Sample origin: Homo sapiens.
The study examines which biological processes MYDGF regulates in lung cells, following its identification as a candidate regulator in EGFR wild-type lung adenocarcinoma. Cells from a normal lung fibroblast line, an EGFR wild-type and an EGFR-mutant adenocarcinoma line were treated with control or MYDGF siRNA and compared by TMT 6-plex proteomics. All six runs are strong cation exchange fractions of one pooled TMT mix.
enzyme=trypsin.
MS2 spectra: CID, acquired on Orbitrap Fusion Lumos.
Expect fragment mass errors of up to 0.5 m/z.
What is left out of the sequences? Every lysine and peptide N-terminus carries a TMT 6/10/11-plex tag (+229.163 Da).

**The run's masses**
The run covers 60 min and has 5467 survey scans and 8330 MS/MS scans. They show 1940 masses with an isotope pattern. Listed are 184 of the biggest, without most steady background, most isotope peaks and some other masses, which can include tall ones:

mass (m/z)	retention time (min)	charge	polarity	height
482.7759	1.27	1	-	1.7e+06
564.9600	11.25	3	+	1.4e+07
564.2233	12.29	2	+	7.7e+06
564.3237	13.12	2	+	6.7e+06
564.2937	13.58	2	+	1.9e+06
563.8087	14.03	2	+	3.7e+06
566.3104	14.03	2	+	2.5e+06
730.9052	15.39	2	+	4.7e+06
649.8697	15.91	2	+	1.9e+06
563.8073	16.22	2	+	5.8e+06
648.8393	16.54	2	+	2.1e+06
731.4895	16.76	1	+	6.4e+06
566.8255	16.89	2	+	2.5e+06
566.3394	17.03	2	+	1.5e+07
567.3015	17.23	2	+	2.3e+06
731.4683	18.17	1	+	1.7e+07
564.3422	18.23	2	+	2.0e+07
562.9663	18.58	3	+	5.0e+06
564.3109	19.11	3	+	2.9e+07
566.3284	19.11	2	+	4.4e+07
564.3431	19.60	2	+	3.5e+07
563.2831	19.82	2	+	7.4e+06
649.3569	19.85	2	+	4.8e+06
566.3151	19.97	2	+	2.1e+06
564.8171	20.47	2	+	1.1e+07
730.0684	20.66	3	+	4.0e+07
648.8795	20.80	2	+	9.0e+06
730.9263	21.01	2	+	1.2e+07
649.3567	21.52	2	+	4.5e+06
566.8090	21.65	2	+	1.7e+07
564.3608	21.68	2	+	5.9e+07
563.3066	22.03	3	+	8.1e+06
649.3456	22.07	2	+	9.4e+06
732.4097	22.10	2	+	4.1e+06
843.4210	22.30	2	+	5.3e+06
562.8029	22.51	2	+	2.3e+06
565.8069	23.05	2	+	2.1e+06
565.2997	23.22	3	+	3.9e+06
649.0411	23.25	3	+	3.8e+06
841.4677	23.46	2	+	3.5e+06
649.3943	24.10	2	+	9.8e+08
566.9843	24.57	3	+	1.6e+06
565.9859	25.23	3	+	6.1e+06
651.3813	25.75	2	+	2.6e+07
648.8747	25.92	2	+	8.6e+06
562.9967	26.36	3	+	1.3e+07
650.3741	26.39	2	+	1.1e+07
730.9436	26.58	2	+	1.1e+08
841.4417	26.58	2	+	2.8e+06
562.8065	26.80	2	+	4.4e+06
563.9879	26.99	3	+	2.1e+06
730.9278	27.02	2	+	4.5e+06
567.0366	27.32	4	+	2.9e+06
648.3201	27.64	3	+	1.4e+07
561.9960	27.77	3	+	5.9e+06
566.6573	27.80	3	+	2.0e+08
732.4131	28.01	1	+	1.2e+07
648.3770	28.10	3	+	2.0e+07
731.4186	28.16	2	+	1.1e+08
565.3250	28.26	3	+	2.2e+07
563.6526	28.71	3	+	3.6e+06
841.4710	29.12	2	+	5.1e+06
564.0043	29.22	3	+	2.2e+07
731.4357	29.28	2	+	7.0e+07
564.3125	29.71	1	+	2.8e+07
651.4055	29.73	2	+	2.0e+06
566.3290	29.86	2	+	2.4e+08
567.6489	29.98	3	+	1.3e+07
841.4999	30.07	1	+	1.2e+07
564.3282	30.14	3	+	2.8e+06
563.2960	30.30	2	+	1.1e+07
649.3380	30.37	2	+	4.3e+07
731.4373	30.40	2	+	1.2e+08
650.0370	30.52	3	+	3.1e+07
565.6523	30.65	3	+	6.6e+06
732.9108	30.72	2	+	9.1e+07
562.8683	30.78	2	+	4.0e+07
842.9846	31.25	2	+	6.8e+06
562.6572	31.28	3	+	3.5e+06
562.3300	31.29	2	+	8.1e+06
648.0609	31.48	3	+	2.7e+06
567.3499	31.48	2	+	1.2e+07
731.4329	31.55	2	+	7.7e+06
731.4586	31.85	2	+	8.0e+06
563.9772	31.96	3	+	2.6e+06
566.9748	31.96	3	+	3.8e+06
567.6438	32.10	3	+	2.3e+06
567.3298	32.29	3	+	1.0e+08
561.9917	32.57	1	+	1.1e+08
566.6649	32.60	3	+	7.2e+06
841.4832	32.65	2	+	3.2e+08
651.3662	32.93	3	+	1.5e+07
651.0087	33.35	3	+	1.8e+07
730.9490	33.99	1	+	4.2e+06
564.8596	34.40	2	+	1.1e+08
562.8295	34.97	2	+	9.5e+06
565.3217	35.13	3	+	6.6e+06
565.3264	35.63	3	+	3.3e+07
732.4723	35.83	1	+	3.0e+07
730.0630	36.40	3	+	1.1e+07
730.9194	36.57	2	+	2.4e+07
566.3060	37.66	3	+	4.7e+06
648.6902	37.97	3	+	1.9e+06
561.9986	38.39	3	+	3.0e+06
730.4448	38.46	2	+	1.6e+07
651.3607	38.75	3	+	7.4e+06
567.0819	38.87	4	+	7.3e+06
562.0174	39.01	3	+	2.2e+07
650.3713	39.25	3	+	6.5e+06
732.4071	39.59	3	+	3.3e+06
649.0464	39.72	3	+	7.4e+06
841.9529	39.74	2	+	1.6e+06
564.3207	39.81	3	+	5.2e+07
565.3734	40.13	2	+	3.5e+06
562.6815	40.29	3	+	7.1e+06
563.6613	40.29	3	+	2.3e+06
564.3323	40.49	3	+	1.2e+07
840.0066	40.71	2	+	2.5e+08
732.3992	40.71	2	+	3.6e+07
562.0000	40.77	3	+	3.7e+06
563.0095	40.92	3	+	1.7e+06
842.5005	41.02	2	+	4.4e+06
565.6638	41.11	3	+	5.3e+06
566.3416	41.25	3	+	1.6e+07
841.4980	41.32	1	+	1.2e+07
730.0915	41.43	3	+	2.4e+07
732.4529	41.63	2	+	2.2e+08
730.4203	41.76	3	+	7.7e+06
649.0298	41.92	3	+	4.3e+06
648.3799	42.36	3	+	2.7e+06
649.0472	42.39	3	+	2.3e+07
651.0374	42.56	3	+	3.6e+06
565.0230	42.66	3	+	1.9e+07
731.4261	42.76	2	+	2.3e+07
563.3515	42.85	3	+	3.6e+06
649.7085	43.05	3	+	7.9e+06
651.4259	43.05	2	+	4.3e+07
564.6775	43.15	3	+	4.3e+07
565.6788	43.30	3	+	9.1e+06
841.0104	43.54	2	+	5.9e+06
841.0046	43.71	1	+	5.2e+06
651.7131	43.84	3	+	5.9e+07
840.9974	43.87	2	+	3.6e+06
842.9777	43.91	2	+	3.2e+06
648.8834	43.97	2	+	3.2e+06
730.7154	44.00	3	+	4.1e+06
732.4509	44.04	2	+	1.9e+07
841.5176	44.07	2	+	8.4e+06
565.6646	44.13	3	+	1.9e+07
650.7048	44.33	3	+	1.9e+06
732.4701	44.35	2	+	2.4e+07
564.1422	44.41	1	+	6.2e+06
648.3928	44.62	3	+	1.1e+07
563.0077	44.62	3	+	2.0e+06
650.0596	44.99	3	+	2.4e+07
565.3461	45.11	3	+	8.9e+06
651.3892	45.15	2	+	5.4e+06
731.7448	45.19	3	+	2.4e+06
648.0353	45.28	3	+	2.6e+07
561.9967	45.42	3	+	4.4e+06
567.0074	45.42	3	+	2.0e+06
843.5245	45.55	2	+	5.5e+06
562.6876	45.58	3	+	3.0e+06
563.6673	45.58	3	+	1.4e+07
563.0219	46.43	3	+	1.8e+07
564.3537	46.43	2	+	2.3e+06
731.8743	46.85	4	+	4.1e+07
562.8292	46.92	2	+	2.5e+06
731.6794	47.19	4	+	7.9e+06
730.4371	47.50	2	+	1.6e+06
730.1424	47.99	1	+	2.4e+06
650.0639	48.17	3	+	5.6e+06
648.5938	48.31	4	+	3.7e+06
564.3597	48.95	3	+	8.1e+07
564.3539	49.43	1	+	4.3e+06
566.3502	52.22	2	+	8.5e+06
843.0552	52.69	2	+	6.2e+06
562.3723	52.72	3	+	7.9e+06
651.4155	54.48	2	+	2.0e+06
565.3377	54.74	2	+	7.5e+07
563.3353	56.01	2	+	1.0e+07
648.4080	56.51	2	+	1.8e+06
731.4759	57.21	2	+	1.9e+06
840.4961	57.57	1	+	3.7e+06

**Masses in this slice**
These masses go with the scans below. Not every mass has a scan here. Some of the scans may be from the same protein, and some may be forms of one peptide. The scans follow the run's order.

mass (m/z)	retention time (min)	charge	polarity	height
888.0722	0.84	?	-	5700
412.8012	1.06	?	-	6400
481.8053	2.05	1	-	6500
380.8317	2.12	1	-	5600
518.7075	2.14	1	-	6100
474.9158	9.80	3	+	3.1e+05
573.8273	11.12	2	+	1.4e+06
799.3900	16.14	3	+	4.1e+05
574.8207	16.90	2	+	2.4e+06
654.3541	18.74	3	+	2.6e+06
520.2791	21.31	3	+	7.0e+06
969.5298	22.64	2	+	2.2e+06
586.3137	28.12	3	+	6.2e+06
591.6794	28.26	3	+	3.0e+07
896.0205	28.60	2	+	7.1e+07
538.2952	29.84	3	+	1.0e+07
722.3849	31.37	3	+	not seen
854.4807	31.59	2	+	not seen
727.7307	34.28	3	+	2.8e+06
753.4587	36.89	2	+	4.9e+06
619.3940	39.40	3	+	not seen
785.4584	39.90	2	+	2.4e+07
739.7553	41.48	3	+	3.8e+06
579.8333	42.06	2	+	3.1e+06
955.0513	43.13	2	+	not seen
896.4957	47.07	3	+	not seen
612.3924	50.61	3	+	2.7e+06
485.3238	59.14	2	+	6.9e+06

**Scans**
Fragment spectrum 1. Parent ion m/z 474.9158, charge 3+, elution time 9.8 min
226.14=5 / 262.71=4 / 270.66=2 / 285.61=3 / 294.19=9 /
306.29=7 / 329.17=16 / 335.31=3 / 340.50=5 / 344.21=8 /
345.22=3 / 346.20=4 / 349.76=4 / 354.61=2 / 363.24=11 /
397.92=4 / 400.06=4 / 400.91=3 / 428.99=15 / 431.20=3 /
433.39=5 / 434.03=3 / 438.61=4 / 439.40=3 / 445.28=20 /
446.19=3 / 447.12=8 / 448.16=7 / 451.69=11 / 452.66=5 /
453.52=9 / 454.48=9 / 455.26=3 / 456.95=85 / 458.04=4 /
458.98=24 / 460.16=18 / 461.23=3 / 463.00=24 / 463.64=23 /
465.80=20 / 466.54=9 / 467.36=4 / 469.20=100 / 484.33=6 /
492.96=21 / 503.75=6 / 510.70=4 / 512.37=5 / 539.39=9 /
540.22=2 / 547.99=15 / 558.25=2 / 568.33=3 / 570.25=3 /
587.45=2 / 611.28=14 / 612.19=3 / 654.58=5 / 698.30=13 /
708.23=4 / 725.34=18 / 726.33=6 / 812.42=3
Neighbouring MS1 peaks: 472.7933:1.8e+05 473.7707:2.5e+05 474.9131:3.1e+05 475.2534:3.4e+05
Peptide call: NEPQNAT(-18.01)GAPGR - 80%
Fragment annotation: [(469.20, "parent-H2O+++"), (445.28, "a2"), (725.34, "y8"), (329.17, "y3"), (547.99, "b9++"), (611.28, "y7"), (698.30, "b4"), (363.24, "y8++"), (344.21, "b1"), (726.33, "y8 isotope"), (570.25, "b3"), (812.42, "b5"), (612.19, "y7 isotope"), (270.66, "y6++")]

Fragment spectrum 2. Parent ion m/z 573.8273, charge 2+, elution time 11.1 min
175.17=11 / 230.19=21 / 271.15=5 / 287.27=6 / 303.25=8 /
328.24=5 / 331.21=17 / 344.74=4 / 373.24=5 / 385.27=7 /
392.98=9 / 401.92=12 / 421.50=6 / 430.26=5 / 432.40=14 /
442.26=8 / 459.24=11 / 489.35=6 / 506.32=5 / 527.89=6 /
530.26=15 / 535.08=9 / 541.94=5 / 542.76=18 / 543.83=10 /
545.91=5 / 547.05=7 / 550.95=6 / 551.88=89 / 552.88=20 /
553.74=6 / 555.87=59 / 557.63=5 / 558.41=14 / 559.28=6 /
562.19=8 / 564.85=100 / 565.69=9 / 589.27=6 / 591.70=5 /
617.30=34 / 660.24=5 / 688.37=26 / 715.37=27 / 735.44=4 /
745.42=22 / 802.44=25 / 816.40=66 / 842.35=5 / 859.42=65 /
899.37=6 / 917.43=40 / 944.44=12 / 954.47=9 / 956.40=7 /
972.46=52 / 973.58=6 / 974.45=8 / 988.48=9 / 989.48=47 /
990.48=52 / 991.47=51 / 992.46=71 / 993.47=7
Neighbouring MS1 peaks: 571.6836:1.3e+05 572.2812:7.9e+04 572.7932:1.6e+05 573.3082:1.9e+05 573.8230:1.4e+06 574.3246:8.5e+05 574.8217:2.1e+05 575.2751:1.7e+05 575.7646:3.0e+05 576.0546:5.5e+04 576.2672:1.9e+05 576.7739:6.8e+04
Peptide call: TTGQAGGGLR - 99%
Fragment annotation: [(564.85, "parent-H2O++"), (816.40, "y9"), (859.42, "b8"), (972.46, "b9"), (617.30, "b4"), (715.37, "y8"), (688.37, "b5"), (802.44, "b7"), (745.42, "b6"), (230.19, "y5++"), (331.21, "b1"), (530.26, "y6"), (432.40, "b2"), (459.24, "y5"), (175.17, "y1"), (954.47, "b9-H2O"), (303.25, "a1"), (442.26, "y5-NH3"), (385.27, "y4-NH3"), (973.58, "b9 isotope"), (489.35, "b3"), (589.27, "a4"), (328.24, "y3-NH3"), (842.35, "b8-NH3"), (271.15, "y2-NH3")]

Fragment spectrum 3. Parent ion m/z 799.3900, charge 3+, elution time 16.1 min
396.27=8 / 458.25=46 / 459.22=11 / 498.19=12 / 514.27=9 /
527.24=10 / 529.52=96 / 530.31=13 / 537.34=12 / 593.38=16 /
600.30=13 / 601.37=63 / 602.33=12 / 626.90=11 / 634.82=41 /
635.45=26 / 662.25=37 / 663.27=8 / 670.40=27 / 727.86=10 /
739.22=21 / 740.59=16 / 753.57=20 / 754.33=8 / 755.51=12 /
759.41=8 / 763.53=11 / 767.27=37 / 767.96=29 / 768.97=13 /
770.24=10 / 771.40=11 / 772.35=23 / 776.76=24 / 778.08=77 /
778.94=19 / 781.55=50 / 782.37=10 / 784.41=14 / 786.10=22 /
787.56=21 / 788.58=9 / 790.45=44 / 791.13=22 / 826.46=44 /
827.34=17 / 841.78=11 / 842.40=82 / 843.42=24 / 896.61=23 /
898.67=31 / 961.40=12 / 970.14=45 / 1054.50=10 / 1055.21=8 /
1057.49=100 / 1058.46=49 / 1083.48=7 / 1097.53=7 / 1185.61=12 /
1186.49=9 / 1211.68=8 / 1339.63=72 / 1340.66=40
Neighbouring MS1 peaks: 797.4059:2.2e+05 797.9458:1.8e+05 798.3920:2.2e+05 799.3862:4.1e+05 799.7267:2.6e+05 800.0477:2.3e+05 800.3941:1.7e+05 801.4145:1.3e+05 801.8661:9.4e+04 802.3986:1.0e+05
Peptide call: GDAGAP(+15.99)GAPGSQGAPGLQGM(+15.99)PGER - 40%; or GDAGAPGAP(+15.99)GSQGAPGLQGM(+15.99)PGER - 30%
Fragment annotation (top candidate): [(1057.49, "y10"), (529.52, "y10++"), (842.40, "b8"), (778.08, "y16++"), (1339.63, "b14"), (601.37, "b5"), (1058.46, "y10 isotope"), (458.25, "y4"), (970.14, "b20++"), (790.45, "y7"), (634.82, "b13++"), (1340.66, "b14 isotope"), (662.25, "y6"), (898.67, "y19++"), (670.40, "b14++"), (843.42, "b8 isotope"), (772.35, "y7-H2O"), (896.61, "b19++"), (593.38, "y12++"), (602.33, "b5 isotope"), (1185.61, "y12"), (771.40, "b7"), (841.78, "y18++"), (459.22, "y4 isotope"), (1186.49, "y12 isotope"), (663.27, "y6 isotope"), (1211.68, "b12"), (1083.48, "b11")]

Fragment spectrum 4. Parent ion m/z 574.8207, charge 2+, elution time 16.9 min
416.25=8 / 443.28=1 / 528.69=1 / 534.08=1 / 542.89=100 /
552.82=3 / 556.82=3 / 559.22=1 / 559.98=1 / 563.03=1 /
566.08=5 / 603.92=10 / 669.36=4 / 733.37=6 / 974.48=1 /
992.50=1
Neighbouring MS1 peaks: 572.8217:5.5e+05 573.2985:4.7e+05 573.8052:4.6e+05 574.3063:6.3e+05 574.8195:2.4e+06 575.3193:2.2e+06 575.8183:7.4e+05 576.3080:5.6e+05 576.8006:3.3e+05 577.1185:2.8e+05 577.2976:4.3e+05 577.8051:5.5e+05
Peptide call: QIM(+15.99)DQLR - 75%
Fragment annotation: [(416.25, "y3"), (733.37, "b4"), (566.08, "parent-H2O++"), (974.48, "b6")]

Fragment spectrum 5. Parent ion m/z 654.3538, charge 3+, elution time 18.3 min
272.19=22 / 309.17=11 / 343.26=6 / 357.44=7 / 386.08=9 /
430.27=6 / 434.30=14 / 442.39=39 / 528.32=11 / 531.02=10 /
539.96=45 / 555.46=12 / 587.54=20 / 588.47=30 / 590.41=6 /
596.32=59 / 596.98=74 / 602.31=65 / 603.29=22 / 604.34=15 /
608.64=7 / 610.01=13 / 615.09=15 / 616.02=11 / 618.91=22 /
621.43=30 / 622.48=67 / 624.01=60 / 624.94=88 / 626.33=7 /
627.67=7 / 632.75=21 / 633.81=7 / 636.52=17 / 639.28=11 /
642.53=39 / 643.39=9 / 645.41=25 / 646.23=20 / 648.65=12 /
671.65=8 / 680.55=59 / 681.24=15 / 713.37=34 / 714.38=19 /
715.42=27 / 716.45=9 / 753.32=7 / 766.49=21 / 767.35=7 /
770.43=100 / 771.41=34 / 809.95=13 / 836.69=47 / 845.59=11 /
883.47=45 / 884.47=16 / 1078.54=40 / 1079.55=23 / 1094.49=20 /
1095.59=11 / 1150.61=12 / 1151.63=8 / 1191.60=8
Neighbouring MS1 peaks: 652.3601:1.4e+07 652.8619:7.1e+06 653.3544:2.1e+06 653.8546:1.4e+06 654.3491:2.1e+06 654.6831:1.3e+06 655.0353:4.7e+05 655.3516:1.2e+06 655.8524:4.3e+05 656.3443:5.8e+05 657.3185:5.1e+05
Peptide call: no peptide assigned

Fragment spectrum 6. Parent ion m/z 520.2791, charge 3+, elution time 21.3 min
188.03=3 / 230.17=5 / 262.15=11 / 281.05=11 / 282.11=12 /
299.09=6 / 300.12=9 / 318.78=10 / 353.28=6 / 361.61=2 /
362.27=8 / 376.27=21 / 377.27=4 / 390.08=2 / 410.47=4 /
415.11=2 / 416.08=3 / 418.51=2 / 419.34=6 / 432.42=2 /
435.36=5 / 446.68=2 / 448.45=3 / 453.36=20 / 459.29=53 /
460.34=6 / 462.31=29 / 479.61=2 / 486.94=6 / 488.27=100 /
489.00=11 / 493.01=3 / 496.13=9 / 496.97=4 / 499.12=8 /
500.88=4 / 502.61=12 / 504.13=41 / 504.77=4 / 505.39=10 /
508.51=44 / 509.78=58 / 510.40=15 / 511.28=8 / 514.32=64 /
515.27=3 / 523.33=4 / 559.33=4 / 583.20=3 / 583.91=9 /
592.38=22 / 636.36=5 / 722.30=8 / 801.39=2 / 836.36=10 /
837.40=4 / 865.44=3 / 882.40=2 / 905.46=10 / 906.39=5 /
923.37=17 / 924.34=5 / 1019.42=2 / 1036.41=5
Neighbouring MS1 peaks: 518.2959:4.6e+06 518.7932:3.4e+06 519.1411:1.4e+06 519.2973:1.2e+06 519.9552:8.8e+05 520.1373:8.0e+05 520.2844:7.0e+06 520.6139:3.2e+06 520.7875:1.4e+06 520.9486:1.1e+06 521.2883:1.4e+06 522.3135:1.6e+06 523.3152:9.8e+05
Peptide call: EEAYNSLM(+15.99)K - 99%
Fragment annotation: [(488.27, "b2"), (514.32, "parent-H2O+++"), (509.78, "b7-H2O++"), (462.31, "b6++"), (592.38, "b8++"), (376.27, "y1"), (453.36, "b6-H2O++"), (923.37, "b6"), (262.15, "y2++"), (905.46, "b6-H2O"), (318.78, "y3++"), (836.36, "b5"), (722.30, "b4"), (362.27, "y4++"), (419.34, "y5++"), (1036.41, "b7"), (636.36, "y3"), (924.34, "b6 isotope"), (500.88, "y6++"), (377.27, "y1 isotope"), (559.33, "b3"), (523.33, "y2"), (583.20, "b8-H2O++"), (361.61, "b4++"), (1019.42, "b7-NH3")]

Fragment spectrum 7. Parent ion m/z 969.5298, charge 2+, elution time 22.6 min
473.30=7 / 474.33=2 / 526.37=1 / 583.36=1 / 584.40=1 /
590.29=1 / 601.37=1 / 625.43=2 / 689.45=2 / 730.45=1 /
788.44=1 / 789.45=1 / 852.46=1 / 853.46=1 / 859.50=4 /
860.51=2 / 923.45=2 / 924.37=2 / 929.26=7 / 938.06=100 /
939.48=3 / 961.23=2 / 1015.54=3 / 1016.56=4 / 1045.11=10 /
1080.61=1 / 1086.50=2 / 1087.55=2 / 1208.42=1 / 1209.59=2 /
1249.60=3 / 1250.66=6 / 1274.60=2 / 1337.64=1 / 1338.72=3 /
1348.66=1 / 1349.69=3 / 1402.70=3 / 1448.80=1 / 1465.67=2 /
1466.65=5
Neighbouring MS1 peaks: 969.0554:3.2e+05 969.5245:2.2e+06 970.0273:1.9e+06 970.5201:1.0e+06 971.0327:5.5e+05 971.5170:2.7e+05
Peptide call: NM(+15.99)VVYAGVEEQPK - 99%
Fragment annotation: [(859.50, "y5"), (1015.54, "y7"), (1249.60, "y9"), (860.51, "y5 isotope"), (1086.50, "y8"), (1465.67, "b11"), (923.45, "b6"), (601.37, "y3"), (730.45, "y4"), (1337.64, "b10")]

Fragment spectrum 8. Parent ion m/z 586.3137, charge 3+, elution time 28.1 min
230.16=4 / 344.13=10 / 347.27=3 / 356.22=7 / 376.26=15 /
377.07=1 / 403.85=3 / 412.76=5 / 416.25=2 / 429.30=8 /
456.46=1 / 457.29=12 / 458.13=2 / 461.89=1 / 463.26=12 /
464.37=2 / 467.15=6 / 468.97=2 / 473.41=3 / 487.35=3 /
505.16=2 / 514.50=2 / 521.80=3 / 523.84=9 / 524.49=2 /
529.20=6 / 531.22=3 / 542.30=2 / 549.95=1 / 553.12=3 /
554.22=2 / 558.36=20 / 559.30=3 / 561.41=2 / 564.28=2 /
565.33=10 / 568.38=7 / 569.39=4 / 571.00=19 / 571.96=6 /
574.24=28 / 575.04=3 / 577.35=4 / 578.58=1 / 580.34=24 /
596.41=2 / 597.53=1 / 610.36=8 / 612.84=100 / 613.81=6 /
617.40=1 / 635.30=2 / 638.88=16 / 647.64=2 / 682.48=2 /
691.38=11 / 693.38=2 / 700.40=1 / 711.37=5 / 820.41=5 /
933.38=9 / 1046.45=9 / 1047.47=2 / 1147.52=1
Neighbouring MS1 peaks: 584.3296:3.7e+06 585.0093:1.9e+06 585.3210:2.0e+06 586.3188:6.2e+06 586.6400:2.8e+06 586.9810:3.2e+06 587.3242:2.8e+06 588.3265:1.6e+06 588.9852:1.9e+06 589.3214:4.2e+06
Peptide call: GW(+31.99)DEALLTM(+15.99)SK - 85%
Fragment annotation: [(574.24, "b8++"), (580.34, "parent-H2O+++"), (638.88, "b9-H2O++"), (376.26, "y1"), (463.26, "y2"), (691.38, "b10++"), (565.33, "b8-H2O++"), (933.38, "b6"), (1046.45, "b7"), (523.84, "b7++"), (610.36, "y3"), (356.22, "y4++"), (467.15, "b6++"), (711.37, "y4"), (412.76, "y5++"), (820.41, "b5"), (403.85, "y5-H2O++"), (464.37, "y2 isotope"), (1047.47, "b7 isotope"), (1147.52, "b8"), (377.07, "y1 isotope")]

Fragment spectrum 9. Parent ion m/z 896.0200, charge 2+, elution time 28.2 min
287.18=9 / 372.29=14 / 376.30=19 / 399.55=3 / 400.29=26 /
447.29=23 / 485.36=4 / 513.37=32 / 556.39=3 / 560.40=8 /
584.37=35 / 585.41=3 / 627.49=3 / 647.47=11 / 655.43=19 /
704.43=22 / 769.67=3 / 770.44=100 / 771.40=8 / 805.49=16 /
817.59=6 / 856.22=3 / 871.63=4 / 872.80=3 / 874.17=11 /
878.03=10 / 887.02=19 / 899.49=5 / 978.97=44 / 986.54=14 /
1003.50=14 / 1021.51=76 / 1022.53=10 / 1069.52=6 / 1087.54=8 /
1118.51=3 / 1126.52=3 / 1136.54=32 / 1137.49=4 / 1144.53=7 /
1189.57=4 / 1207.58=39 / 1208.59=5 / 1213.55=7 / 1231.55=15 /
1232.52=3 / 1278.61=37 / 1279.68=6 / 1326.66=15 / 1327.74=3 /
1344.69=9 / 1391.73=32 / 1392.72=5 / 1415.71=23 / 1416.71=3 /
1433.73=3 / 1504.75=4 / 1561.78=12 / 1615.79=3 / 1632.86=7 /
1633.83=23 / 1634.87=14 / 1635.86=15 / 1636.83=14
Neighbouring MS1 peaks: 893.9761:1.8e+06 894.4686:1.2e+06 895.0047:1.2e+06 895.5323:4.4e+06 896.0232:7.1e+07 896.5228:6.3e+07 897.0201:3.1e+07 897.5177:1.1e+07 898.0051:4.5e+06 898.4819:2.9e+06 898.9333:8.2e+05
Peptide call: GILAADESTGSIAK - 99%
Fragment annotation: [(770.44, "b6"), (1021.51, "y8"), (1207.58, "y10"), (1278.61, "y11"), (584.37, "b4"), (513.37, "b3"), (1136.54, "y9"), (1391.73, "y12"), (400.29, "b2"), (1415.71, "b13"), (447.29, "y2"), (704.43, "y5"), (887.02, "parent-H2O++"), (655.43, "b5"), (376.30, "y1"), (805.49, "y6"), (1231.55, "b11"), (1326.66, "b12-H2O"), (986.54, "b8"), (372.29, "a2"), (1003.50, "y8-H2O"), (647.47, "y4"), (1022.53, "y8 isotope"), (1344.69, "b12"), (287.18, "b1"), (771.40, "b6 isotope"), (1087.54, "b9"), (560.40, "y3"), (1213.55, "b11-H2O"), (1144.53, "b10"), (1279.68, "y11 isotope"), (1069.52, "b9-H2O"), (1208.59, "y10 isotope"), (899.49, "b7"), (1392.72, "y12 isotope"), (1504.75, "y13"), (485.36, "a3"), (1137.49, "y9 isotope"), (1189.57, "y10-H2O"), (556.39, "a4"), (1327.74, "b12-H2O isotope"), (1416.71, "b13 isotope"), (1118.51, "y9-H2O"), (585.41, "b4 isotope"), (1126.52, "b10-H2O"), (627.49, "a5"), (1232.52, "b11 isotope")]

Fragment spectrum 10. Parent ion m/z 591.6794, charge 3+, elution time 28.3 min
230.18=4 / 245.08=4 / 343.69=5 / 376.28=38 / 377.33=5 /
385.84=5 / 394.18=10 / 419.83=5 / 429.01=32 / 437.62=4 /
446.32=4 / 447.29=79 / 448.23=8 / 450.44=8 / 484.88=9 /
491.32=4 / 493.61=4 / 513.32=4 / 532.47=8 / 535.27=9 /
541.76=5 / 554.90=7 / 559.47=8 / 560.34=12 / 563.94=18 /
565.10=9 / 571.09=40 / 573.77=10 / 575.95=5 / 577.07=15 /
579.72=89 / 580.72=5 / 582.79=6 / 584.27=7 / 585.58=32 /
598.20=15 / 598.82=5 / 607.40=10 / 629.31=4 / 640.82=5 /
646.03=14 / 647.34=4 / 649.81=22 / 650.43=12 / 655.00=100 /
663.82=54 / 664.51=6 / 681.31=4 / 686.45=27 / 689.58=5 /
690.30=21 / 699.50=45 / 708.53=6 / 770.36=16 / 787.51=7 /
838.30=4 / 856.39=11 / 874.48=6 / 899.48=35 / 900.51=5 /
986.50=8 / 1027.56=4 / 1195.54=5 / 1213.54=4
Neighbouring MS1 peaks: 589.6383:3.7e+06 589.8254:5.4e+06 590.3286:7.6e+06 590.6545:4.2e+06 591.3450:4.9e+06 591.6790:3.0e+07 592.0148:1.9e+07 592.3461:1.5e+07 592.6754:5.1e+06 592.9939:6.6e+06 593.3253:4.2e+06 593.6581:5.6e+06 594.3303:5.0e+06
Relative to scan 9, the neutral mass is about 18.01 Da lighter. Recurring here: scan 9's b4, b6, b7, b8, y1, y2, y3 and y4. Moved by the same mass: scan 9's b11 to 1213.54, y6 to 787.51.
Peptide call: GILAADEST(-18.01)GSIAK - 65%; or GILAADESTGS(-18.01)IAK - 15%
Fragment annotation (top candidate): [(655.00, "b12-H2O++"), (447.29, "y2"), (663.82, "b12++"), (699.50, "b13++"), (376.28, "y1"), (899.48, "b7"), (585.58, "parent-H2O+++"), (686.45, "y5-H2O"), (690.30, "b13-H2O++"), (563.94, "b10++"), (770.36, "b6"), (598.20, "b11-H2O++"), (560.34, "y3"), (607.40, "b11++"), (394.18, "y6++"), (535.27, "b9++"), (484.88, "b8-H2O++"), (448.23, "y2 isotope"), (450.44, "b7++"), (986.50, "b8"), (584.27, "b4"), (787.51, "y6"), (554.90, "b10-H2O++"), (874.48, "y7"), (900.51, "b7 isotope"), (1195.54, "b11-H2O"), (377.33, "y1 isotope"), (629.31, "y4-H2O"), (513.32, "b3"), (1213.54, "b11"), (647.34, "y4")]

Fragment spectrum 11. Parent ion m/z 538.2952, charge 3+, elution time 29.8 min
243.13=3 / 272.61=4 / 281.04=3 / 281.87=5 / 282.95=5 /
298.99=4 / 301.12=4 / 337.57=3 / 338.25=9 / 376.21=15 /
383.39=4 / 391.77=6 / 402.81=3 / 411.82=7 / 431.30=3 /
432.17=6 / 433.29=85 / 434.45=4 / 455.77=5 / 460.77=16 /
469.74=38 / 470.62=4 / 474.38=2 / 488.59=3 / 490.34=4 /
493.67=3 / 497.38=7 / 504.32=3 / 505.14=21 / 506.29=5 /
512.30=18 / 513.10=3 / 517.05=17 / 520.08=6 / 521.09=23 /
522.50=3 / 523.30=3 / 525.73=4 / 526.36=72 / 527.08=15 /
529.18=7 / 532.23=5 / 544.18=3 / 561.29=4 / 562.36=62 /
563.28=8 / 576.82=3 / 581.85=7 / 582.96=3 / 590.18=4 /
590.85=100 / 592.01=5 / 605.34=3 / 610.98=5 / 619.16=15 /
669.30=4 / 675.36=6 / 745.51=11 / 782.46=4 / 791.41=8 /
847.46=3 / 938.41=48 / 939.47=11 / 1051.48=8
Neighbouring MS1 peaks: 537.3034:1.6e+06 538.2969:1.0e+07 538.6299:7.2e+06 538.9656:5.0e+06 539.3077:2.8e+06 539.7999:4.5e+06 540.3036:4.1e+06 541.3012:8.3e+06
Peptide call: FIDGEM(+15.99)IEGK - 99%
Fragment annotation: [(590.85, "b8++"), (433.29, "y2"), (526.36, "b7++"), (562.36, "y3"), (938.41, "b6"), (469.74, "b6++"), (505.14, "y7++"), (460.77, "b6-H2O++"), (376.21, "y1"), (619.16, "b9++ or y9++"), (939.47, "b6 isotope"), (338.25, "y4++"), (791.41, "b5"), (563.28, "y3 isotope"), (1051.48, "b7"), (411.82, "y5++"), (675.36, "y4"), (490.34, "b2"), (434.45, "y2 isotope"), (605.34, "b3")]

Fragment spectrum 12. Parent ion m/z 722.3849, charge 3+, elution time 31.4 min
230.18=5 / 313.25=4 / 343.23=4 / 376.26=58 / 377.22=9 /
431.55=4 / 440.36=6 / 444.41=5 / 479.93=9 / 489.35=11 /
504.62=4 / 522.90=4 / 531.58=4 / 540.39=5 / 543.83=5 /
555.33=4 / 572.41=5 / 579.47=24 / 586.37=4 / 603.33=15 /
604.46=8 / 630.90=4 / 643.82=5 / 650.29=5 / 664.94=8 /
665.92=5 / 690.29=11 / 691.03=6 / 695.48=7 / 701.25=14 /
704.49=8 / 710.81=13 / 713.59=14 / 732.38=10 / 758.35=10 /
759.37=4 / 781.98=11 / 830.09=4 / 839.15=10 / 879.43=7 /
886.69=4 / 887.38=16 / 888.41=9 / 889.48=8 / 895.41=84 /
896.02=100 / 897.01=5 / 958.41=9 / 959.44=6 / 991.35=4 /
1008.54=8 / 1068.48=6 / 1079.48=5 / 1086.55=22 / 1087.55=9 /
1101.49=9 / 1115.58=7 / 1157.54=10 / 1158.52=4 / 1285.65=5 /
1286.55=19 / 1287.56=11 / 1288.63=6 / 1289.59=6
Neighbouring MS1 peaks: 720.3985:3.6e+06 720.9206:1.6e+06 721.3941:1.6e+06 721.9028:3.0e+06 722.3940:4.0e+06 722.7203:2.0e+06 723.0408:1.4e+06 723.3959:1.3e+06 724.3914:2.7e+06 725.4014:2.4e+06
Peptide call: TQLWEAQAEM(+15.99)ENIK - 99%
Fragment annotation: [(895.41, "b13++"), (376.26, "y1"), (579.47, "b8++"), (1086.55, "b7"), (1286.55, "b9"), (887.38, "b5"), (603.33, "y3"), (489.35, "y2"), (1287.56, "b9 isotope"), (781.98, "b11++"), (758.35, "b4"), (732.38, "y4"), (839.15, "b12++"), (1157.54, "b8"), (958.41, "b6"), (377.22, "y1 isotope"), (479.93, "b6++"), (1087.55, "b7 isotope"), (888.41, "b5 isotope"), (1008.54, "y6"), (704.49, "y10++"), (879.43, "y5"), (440.36, "y5++"), (1068.48, "b7-H2O"), (959.44, "b6 isotope"), (572.41, "b3"), (540.39, "y7++"), (1079.48, "y7"), (643.82, "b9++"), (543.83, "b7++"), (586.37, "y3-NH3"), (555.33, "b3-NH3"), (1158.52, "b8 isotope"), (759.37, "b4 isotope")]

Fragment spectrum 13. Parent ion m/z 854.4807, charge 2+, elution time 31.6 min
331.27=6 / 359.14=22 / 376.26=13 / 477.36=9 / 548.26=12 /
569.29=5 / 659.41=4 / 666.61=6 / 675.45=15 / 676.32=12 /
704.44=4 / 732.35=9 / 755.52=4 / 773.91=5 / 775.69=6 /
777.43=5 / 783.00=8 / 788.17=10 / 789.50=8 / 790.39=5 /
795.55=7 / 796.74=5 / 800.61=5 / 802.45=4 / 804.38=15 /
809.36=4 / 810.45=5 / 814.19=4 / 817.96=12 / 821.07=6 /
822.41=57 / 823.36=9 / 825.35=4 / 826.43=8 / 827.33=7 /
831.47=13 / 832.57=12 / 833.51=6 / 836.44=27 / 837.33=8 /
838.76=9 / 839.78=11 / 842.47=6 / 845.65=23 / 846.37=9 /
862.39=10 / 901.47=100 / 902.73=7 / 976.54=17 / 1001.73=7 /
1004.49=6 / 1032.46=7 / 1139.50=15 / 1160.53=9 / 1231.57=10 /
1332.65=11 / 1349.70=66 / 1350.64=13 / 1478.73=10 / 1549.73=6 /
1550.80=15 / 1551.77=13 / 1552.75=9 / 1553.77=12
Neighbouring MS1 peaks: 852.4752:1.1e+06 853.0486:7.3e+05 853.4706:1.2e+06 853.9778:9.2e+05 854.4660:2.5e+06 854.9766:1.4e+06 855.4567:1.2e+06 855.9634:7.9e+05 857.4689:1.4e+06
Peptide call: EPLYNWQATK - 99%
Fragment annotation: [(1349.70, "y9"), (845.65, "parent-H2O++"), (359.14, "b1"), (976.54, "y6"), (675.45, "y9++"), (1139.50, "y7"), (376.26, "y1"), (1350.64, "y9 isotope"), (676.32, "y4"), (548.26, "y3"), (1332.65, "b9"), (862.39, "y5"), (1231.57, "b8"), (1160.53, "b7"), (846.37, "b5"), (732.35, "b4"), (477.36, "y2"), (1032.46, "b6"), (1004.49, "a6"), (331.27, "a1"), (569.29, "b3"), (659.41, "y4-NH3"), (704.44, "a4")]

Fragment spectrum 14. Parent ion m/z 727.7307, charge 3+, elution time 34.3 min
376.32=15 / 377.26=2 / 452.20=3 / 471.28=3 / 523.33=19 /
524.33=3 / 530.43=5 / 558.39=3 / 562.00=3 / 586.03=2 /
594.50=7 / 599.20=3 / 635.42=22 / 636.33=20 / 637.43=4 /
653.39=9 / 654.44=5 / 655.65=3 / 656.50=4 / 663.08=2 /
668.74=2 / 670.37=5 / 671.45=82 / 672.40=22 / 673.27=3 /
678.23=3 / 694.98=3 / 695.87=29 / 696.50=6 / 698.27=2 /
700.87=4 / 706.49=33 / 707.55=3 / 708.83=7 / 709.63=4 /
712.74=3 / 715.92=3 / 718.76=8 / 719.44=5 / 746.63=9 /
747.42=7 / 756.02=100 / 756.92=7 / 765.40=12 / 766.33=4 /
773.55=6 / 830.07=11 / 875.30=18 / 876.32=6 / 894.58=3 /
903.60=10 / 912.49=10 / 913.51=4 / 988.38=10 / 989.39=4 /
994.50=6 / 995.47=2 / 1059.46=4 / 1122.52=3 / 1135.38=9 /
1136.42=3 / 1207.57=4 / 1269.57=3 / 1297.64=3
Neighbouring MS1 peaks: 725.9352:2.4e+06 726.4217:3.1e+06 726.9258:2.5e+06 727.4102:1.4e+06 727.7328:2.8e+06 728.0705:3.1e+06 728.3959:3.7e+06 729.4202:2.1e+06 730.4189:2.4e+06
Peptide call: AVASLPPEQM(+15.99)FELM(+15.99)K - 99%
Fragment annotation: [(756.02, "y10++"), (671.45, "b5"), (635.42, "b10++"), (672.40, "b5 isotope"), (523.33, "y2"), (376.32, "y1"), (765.40, "y4"), (830.07, "b13++"), (912.49, "y5"), (903.60, "b14++"), (653.39, "b5-H2O"), (594.50, "y7++"), (708.83, "b11++"), (994.50, "b8"), (773.55, "b12++"), (654.44, "b5-H2O isotope"), (913.51, "y5 isotope"), (1059.46, "y6"), (766.33, "y4 isotope"), (558.39, "b4"), (524.33, "y2 isotope"), (1269.57, "b10"), (562.00, "b9++"), (471.28, "b3"), (377.26, "y1 isotope"), (995.47, "b8 isotope")]

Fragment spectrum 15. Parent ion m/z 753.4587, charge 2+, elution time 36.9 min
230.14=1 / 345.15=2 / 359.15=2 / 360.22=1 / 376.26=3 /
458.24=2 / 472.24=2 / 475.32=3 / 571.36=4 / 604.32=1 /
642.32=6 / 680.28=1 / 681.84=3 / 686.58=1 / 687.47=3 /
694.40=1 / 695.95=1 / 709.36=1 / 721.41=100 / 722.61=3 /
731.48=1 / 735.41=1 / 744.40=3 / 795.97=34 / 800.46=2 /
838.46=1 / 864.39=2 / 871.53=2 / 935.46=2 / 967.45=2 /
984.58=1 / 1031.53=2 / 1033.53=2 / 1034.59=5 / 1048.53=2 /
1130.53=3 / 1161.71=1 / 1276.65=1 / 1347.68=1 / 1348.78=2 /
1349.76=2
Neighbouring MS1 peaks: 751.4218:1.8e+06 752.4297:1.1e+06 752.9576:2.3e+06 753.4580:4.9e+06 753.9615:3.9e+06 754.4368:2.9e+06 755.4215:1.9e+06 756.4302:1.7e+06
Peptide call: DILALM(+15.99)EVK - 90%
Fragment annotation: [(642.32, "b4"), (571.36, "b3"), (376.26, "y1"), (744.40, "parent-H2O++"), (1130.53, "b8"), (475.32, "y2"), (935.46, "y6"), (604.32, "y3")]

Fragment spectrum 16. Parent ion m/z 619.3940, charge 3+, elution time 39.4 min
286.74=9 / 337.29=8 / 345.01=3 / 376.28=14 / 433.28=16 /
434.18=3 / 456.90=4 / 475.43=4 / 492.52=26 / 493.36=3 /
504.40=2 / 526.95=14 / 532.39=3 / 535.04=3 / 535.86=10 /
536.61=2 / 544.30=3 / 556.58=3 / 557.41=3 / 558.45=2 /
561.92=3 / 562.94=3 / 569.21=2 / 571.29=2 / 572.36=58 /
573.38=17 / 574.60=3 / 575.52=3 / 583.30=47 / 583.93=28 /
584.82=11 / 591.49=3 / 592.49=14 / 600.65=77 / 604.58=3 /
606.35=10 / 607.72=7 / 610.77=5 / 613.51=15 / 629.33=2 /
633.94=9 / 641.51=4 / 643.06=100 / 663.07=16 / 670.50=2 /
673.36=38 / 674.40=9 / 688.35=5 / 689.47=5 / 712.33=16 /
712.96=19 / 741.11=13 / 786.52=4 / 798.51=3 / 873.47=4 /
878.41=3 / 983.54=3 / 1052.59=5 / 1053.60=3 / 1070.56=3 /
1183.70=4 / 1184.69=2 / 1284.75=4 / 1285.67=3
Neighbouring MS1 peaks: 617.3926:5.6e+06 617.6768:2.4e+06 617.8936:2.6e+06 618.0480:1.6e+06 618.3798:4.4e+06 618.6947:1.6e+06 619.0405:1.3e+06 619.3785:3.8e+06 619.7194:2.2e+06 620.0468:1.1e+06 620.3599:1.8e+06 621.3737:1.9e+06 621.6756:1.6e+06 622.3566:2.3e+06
Peptide call: ITILQNASITPVK - 99%
Fragment annotation: [(643.06, "b10++"), (572.36, "y3"), (583.30, "b9-H2O++"), (673.36, "y4"), (492.52, "b7++"), (573.38, "y3 isotope"), (613.51, "parent-H2O+++"), (526.95, "b8-H2O++"), (592.49, "b9++"), (376.28, "y1"), (741.11, "b12++"), (535.86, "b8++"), (286.74, "y3++"), (633.94, "b10-H2O++"), (674.40, "y4 isotope"), (337.29, "y4++"), (1052.59, "b8-H2O"), (873.47, "y6"), (1183.70, "b9"), (456.90, "b6++"), (786.52, "y5"), (475.43, "y2"), (1284.75, "b10"), (983.54, "b7"), (557.41, "b3"), (1070.56, "b8"), (1285.67, "b10 isotope"), (798.51, "b5"), (1184.69, "b9 isotope"), (670.50, "b4")]

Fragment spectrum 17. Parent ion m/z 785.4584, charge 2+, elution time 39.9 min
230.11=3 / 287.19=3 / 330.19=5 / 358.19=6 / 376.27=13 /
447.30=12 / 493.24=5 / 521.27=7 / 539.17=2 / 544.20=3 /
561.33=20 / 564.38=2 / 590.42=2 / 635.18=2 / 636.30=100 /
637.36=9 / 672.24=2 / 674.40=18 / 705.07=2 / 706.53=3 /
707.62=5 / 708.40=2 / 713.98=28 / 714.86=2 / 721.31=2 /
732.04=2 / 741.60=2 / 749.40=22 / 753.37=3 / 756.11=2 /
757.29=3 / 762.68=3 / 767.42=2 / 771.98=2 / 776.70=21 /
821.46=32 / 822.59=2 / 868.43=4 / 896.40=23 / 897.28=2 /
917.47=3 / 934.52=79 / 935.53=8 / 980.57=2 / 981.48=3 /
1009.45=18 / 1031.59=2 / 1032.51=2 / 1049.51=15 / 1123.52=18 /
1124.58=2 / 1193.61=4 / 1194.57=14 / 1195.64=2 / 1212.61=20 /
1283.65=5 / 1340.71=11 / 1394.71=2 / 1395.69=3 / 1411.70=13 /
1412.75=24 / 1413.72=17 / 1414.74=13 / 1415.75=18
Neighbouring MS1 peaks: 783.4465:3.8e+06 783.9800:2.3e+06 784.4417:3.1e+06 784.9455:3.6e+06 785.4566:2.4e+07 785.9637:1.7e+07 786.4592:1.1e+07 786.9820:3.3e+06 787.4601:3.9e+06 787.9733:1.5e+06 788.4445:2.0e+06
Peptide call: GAYDIFLNAK - 99%
Fragment annotation: [(636.30, "b4"), (934.52, "y6"), (821.46, "y5"), (896.40, "b6"), (749.40, "b5"), (776.70, "parent-H2O++"), (561.33, "y3"), (1212.61, "y8"), (1123.52, "b8"), (1009.45, "b7"), (674.40, "y4"), (1049.51, "y7"), (1194.57, "b9"), (376.27, "y1"), (447.30, "y2"), (637.36, "b4 isotope"), (935.53, "y6 isotope"), (521.27, "b3"), (493.24, "a3"), (1283.65, "y9"), (330.19, "a2"), (868.43, "a6"), (917.47, "y6-NH3"), (287.19, "b1"), (544.20, "y3-NH3"), (981.48, "a7"), (1124.58, "b8 isotope"), (897.28, "b6 isotope"), (822.59, "y5 isotope"), (1031.59, "y7-H2O")]

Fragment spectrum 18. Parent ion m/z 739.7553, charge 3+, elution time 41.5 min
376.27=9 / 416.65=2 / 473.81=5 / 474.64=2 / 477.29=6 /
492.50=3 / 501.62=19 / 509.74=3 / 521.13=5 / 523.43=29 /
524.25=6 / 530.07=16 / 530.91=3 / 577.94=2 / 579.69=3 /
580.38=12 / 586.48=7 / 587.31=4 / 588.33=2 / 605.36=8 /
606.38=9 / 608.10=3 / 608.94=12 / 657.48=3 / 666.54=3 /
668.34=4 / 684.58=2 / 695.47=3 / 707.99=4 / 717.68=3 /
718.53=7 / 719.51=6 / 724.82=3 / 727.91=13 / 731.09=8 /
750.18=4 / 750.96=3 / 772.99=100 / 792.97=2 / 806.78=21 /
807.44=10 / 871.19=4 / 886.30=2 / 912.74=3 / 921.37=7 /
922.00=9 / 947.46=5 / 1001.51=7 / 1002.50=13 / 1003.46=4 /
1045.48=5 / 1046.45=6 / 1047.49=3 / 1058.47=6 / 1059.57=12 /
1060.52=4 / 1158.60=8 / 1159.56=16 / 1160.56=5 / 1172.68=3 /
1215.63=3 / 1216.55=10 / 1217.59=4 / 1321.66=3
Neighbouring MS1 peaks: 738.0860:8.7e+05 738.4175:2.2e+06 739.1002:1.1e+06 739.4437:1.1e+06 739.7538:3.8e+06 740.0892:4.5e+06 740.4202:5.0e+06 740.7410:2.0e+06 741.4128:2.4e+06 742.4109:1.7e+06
Peptide call: QFGAQAN(+0.98)VIGPWIQTK - 65%; or Q(+0.98)FGAQANVIGPWIQTK - 15%; or QFGAQ(+0.98)ANVIGPWIQTK - 5%
Fragment annotation (top candidate): [(806.78, "b13++"), (1159.56, "b9"), (530.07, "y7++"), (580.38, "b9++"), (608.94, "b10++"), (1216.55, "b10"), (376.27, "y1"), (605.36, "y3"), (1001.51, "y6"), (718.53, "y4"), (586.48, "y8++"), (1046.45, "b8"), (1160.56, "b9 isotope"), (947.46, "b7"), (1217.59, "b10 isotope"), (1047.49, "b8 isotope"), (657.48, "b11++"), (792.97, "y12++")]

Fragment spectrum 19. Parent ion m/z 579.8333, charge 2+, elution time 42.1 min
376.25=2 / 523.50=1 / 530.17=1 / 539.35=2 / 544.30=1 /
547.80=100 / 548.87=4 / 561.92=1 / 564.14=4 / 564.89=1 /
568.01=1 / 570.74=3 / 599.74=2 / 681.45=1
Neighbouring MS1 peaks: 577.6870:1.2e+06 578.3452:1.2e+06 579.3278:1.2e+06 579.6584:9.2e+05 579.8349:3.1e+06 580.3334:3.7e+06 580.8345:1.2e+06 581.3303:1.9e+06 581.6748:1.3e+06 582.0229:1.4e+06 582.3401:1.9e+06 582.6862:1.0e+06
Peptide call: none found

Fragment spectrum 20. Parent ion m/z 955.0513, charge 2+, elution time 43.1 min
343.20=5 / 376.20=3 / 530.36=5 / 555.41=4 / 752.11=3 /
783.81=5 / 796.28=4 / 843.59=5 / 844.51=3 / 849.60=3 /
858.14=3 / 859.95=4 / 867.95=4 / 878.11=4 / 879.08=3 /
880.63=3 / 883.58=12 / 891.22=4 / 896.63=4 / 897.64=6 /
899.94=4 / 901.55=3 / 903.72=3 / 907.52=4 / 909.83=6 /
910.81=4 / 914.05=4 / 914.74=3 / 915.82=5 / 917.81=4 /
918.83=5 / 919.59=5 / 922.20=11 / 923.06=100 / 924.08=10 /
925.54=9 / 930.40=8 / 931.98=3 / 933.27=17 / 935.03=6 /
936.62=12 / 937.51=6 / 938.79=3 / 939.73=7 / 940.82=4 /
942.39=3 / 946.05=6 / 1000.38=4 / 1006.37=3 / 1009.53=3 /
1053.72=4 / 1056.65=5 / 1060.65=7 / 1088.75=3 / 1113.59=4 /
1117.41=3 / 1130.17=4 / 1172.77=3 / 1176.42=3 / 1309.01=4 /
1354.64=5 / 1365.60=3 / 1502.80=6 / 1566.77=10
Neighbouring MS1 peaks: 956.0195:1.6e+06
Peptide call: IPDVAALSM(+15.99)GFSVK - 90%
Fragment annotation: [(1566.77, "y13"), (946.05, "parent-H2O++"), (1354.64, "y11"), (343.20, "b1"), (555.41, "b3"), (1000.38, "y7"), (1113.59, "y8"), (796.28, "b6"), (376.20, "y1")]

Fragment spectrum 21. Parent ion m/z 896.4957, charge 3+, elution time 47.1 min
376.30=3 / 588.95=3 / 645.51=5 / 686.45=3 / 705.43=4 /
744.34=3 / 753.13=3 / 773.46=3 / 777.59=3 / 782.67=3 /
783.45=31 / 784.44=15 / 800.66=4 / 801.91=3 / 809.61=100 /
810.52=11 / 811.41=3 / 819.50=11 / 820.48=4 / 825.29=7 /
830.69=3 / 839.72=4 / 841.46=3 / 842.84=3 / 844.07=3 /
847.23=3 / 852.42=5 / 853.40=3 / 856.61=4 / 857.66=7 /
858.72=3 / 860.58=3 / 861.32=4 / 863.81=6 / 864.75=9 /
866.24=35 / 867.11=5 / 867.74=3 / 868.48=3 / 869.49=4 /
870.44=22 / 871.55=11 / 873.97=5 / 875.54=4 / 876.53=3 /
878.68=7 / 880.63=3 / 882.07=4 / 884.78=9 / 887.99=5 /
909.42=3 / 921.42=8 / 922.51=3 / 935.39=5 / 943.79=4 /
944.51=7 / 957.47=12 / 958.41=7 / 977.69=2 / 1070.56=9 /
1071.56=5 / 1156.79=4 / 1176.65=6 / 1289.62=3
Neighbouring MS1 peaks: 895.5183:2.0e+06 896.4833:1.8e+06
Peptide call: TM(+15.99)NLNPM(+15.99)ILTNILSSPYFK - 99%
Fragment annotation: [(809.61, "b12++"), (866.24, "b13++"), (783.45, "y4"), (870.44, "y5"), (784.44, "y4 isotope"), (957.47, "y6"), (819.50, "b5"), (871.55, "y5 isotope"), (1070.56, "y7"), (958.41, "y6 isotope"), (1176.65, "b8"), (1071.56, "y7 isotope"), (852.42, "y5-H2O"), (705.43, "b4"), (820.48, "b5 isotope"), (376.30, "y1"), (1289.62, "b9"), (909.42, "b14++"), (686.45, "y3")]

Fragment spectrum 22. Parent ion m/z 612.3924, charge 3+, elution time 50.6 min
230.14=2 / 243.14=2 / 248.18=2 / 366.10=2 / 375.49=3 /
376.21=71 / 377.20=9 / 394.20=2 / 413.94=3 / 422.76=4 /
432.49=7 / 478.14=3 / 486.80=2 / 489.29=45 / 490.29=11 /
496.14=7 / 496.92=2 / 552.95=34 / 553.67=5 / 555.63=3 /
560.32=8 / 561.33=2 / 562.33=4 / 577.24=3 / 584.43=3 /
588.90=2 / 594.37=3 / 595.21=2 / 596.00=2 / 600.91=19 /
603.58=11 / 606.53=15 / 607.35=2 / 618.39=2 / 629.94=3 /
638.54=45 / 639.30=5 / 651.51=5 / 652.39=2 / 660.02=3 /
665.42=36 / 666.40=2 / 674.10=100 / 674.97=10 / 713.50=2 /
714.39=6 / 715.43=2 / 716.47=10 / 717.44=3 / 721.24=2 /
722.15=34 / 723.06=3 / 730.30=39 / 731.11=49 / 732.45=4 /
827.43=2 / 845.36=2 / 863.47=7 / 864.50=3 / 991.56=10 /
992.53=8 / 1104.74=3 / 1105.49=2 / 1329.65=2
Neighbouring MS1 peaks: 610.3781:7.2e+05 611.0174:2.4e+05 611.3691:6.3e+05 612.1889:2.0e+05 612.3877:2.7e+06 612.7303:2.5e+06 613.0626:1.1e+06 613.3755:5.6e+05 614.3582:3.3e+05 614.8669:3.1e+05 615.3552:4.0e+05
Peptide call: LLFLFQLNGALK - 99%
Fragment annotation: [(674.10, "b10++"), (376.21, "y1"), (489.29, "y2"), (638.54, "b9++"), (730.30, "b11++"), (552.95, "b7++"), (600.91, "b8-H2O++"), (606.53, "parent-H2O+++"), (490.29, "y2 isotope"), (991.56, "b6"), (716.47, "b4"), (377.20, "y1 isotope"), (863.47, "b5"), (714.39, "y5-NH3"), (422.76, "y6++"), (717.44, "b4 isotope"), (864.50, "b5 isotope"), (1104.74, "b7"), (486.80, "y7++"), (715.43, "y5-NH3 isotope"), (827.43, "y6-NH3")]

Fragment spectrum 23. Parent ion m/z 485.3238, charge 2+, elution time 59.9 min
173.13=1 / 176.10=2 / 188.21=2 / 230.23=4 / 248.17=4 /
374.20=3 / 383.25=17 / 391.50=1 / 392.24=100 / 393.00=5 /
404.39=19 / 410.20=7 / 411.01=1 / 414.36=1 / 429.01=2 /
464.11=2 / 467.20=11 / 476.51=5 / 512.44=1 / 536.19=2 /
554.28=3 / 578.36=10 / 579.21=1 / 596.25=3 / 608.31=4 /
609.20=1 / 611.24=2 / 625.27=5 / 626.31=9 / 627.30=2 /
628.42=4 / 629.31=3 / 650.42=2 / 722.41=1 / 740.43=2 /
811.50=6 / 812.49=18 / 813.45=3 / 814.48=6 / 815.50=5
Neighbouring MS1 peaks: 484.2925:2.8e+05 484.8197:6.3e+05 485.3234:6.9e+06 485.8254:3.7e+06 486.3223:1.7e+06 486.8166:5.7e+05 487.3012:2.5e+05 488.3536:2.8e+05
Peptide call: unidentified

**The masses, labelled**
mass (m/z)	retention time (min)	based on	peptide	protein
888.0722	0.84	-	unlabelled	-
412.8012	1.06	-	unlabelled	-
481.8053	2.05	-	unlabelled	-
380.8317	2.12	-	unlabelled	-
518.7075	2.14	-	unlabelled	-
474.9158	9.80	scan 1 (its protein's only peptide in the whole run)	NEPQNAT(-18.01)GAPGR (uncertain)	RAB5C, if the peptide is right (rests on one peptide)
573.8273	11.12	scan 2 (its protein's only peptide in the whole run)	TTGQAGGGLR	RECQL4 (rests on one peptide)
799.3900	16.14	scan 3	GDAGAP(+15.99)GAPGSQGAPGLQGM(+15.99)PGER (only a guess)	COL1A1, if the peptide is right
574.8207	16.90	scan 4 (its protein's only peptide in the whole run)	QIM(+15.99)DQLR (uncertain)	MED30, if the peptide is right (rests on one peptide)
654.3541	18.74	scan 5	unlabelled	-
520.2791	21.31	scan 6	EEAYNSLM(+15.99)K	LRPPRC
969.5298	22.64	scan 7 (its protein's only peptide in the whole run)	NM(+15.99)VVYAGVEEQPK	PSME4 (rests on one peptide)
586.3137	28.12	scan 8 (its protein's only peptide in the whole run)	GW(+31.99)DEALLTM(+15.99)SK	FKBP3 (rests on one peptide)
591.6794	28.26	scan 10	GILAADEST(-18.01)GSIAK (site uncertain)	ALDOA
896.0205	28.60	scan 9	GILAADESTGSIAK	ALDOA
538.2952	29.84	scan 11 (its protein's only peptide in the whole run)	FIDGEM(+15.99)IEGK	SETD7 (rests on one peptide)
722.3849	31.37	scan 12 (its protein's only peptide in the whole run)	TQLWEAQAEM(+15.99)ENIK	RABEP1 (rests on one peptide)
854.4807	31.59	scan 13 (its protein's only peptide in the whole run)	EPLYNWQATK	BTBD1 (rests on one peptide)
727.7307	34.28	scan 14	AVASLPPEQM(+15.99)FELM(+15.99)K	CSTF2 (or a close relative)
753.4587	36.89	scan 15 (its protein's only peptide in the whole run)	DILALM(+15.99)EVK	THAP11 (rests on one peptide)
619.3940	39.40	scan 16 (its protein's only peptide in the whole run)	ITILQNASITPVK	FILIP1L (rests on one peptide)
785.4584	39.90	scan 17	GAYDIFLNAK	LRPPRC
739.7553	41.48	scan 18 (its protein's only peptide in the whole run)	QFGAQAN(+0.98)VIGPWIQTK (site uncertain)	ACTN1 (rests on one peptide)
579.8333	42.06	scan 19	unlabelled	-
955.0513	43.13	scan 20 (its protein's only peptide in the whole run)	IPDVAALSM(+15.99)GFSVK	ATP6AP2 (rests on one peptide)
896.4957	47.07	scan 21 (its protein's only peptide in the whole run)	TM(+15.99)NLNPM(+15.99)ILTNILSSPYFK	PRPF38B (rests on one peptide)
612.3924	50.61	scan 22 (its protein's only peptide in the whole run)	LLFLFQLNGALK	SMG8 (rests on one peptide)
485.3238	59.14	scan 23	unlabelled	-

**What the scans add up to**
- Scans 6 and 17: 2 peptides of Leucine-rich PPR motif-containing protein, mitochondrial (LRPPRC, P42704). These scans cover residues 1050-1059 and 1318-1326 of its 1394 residues.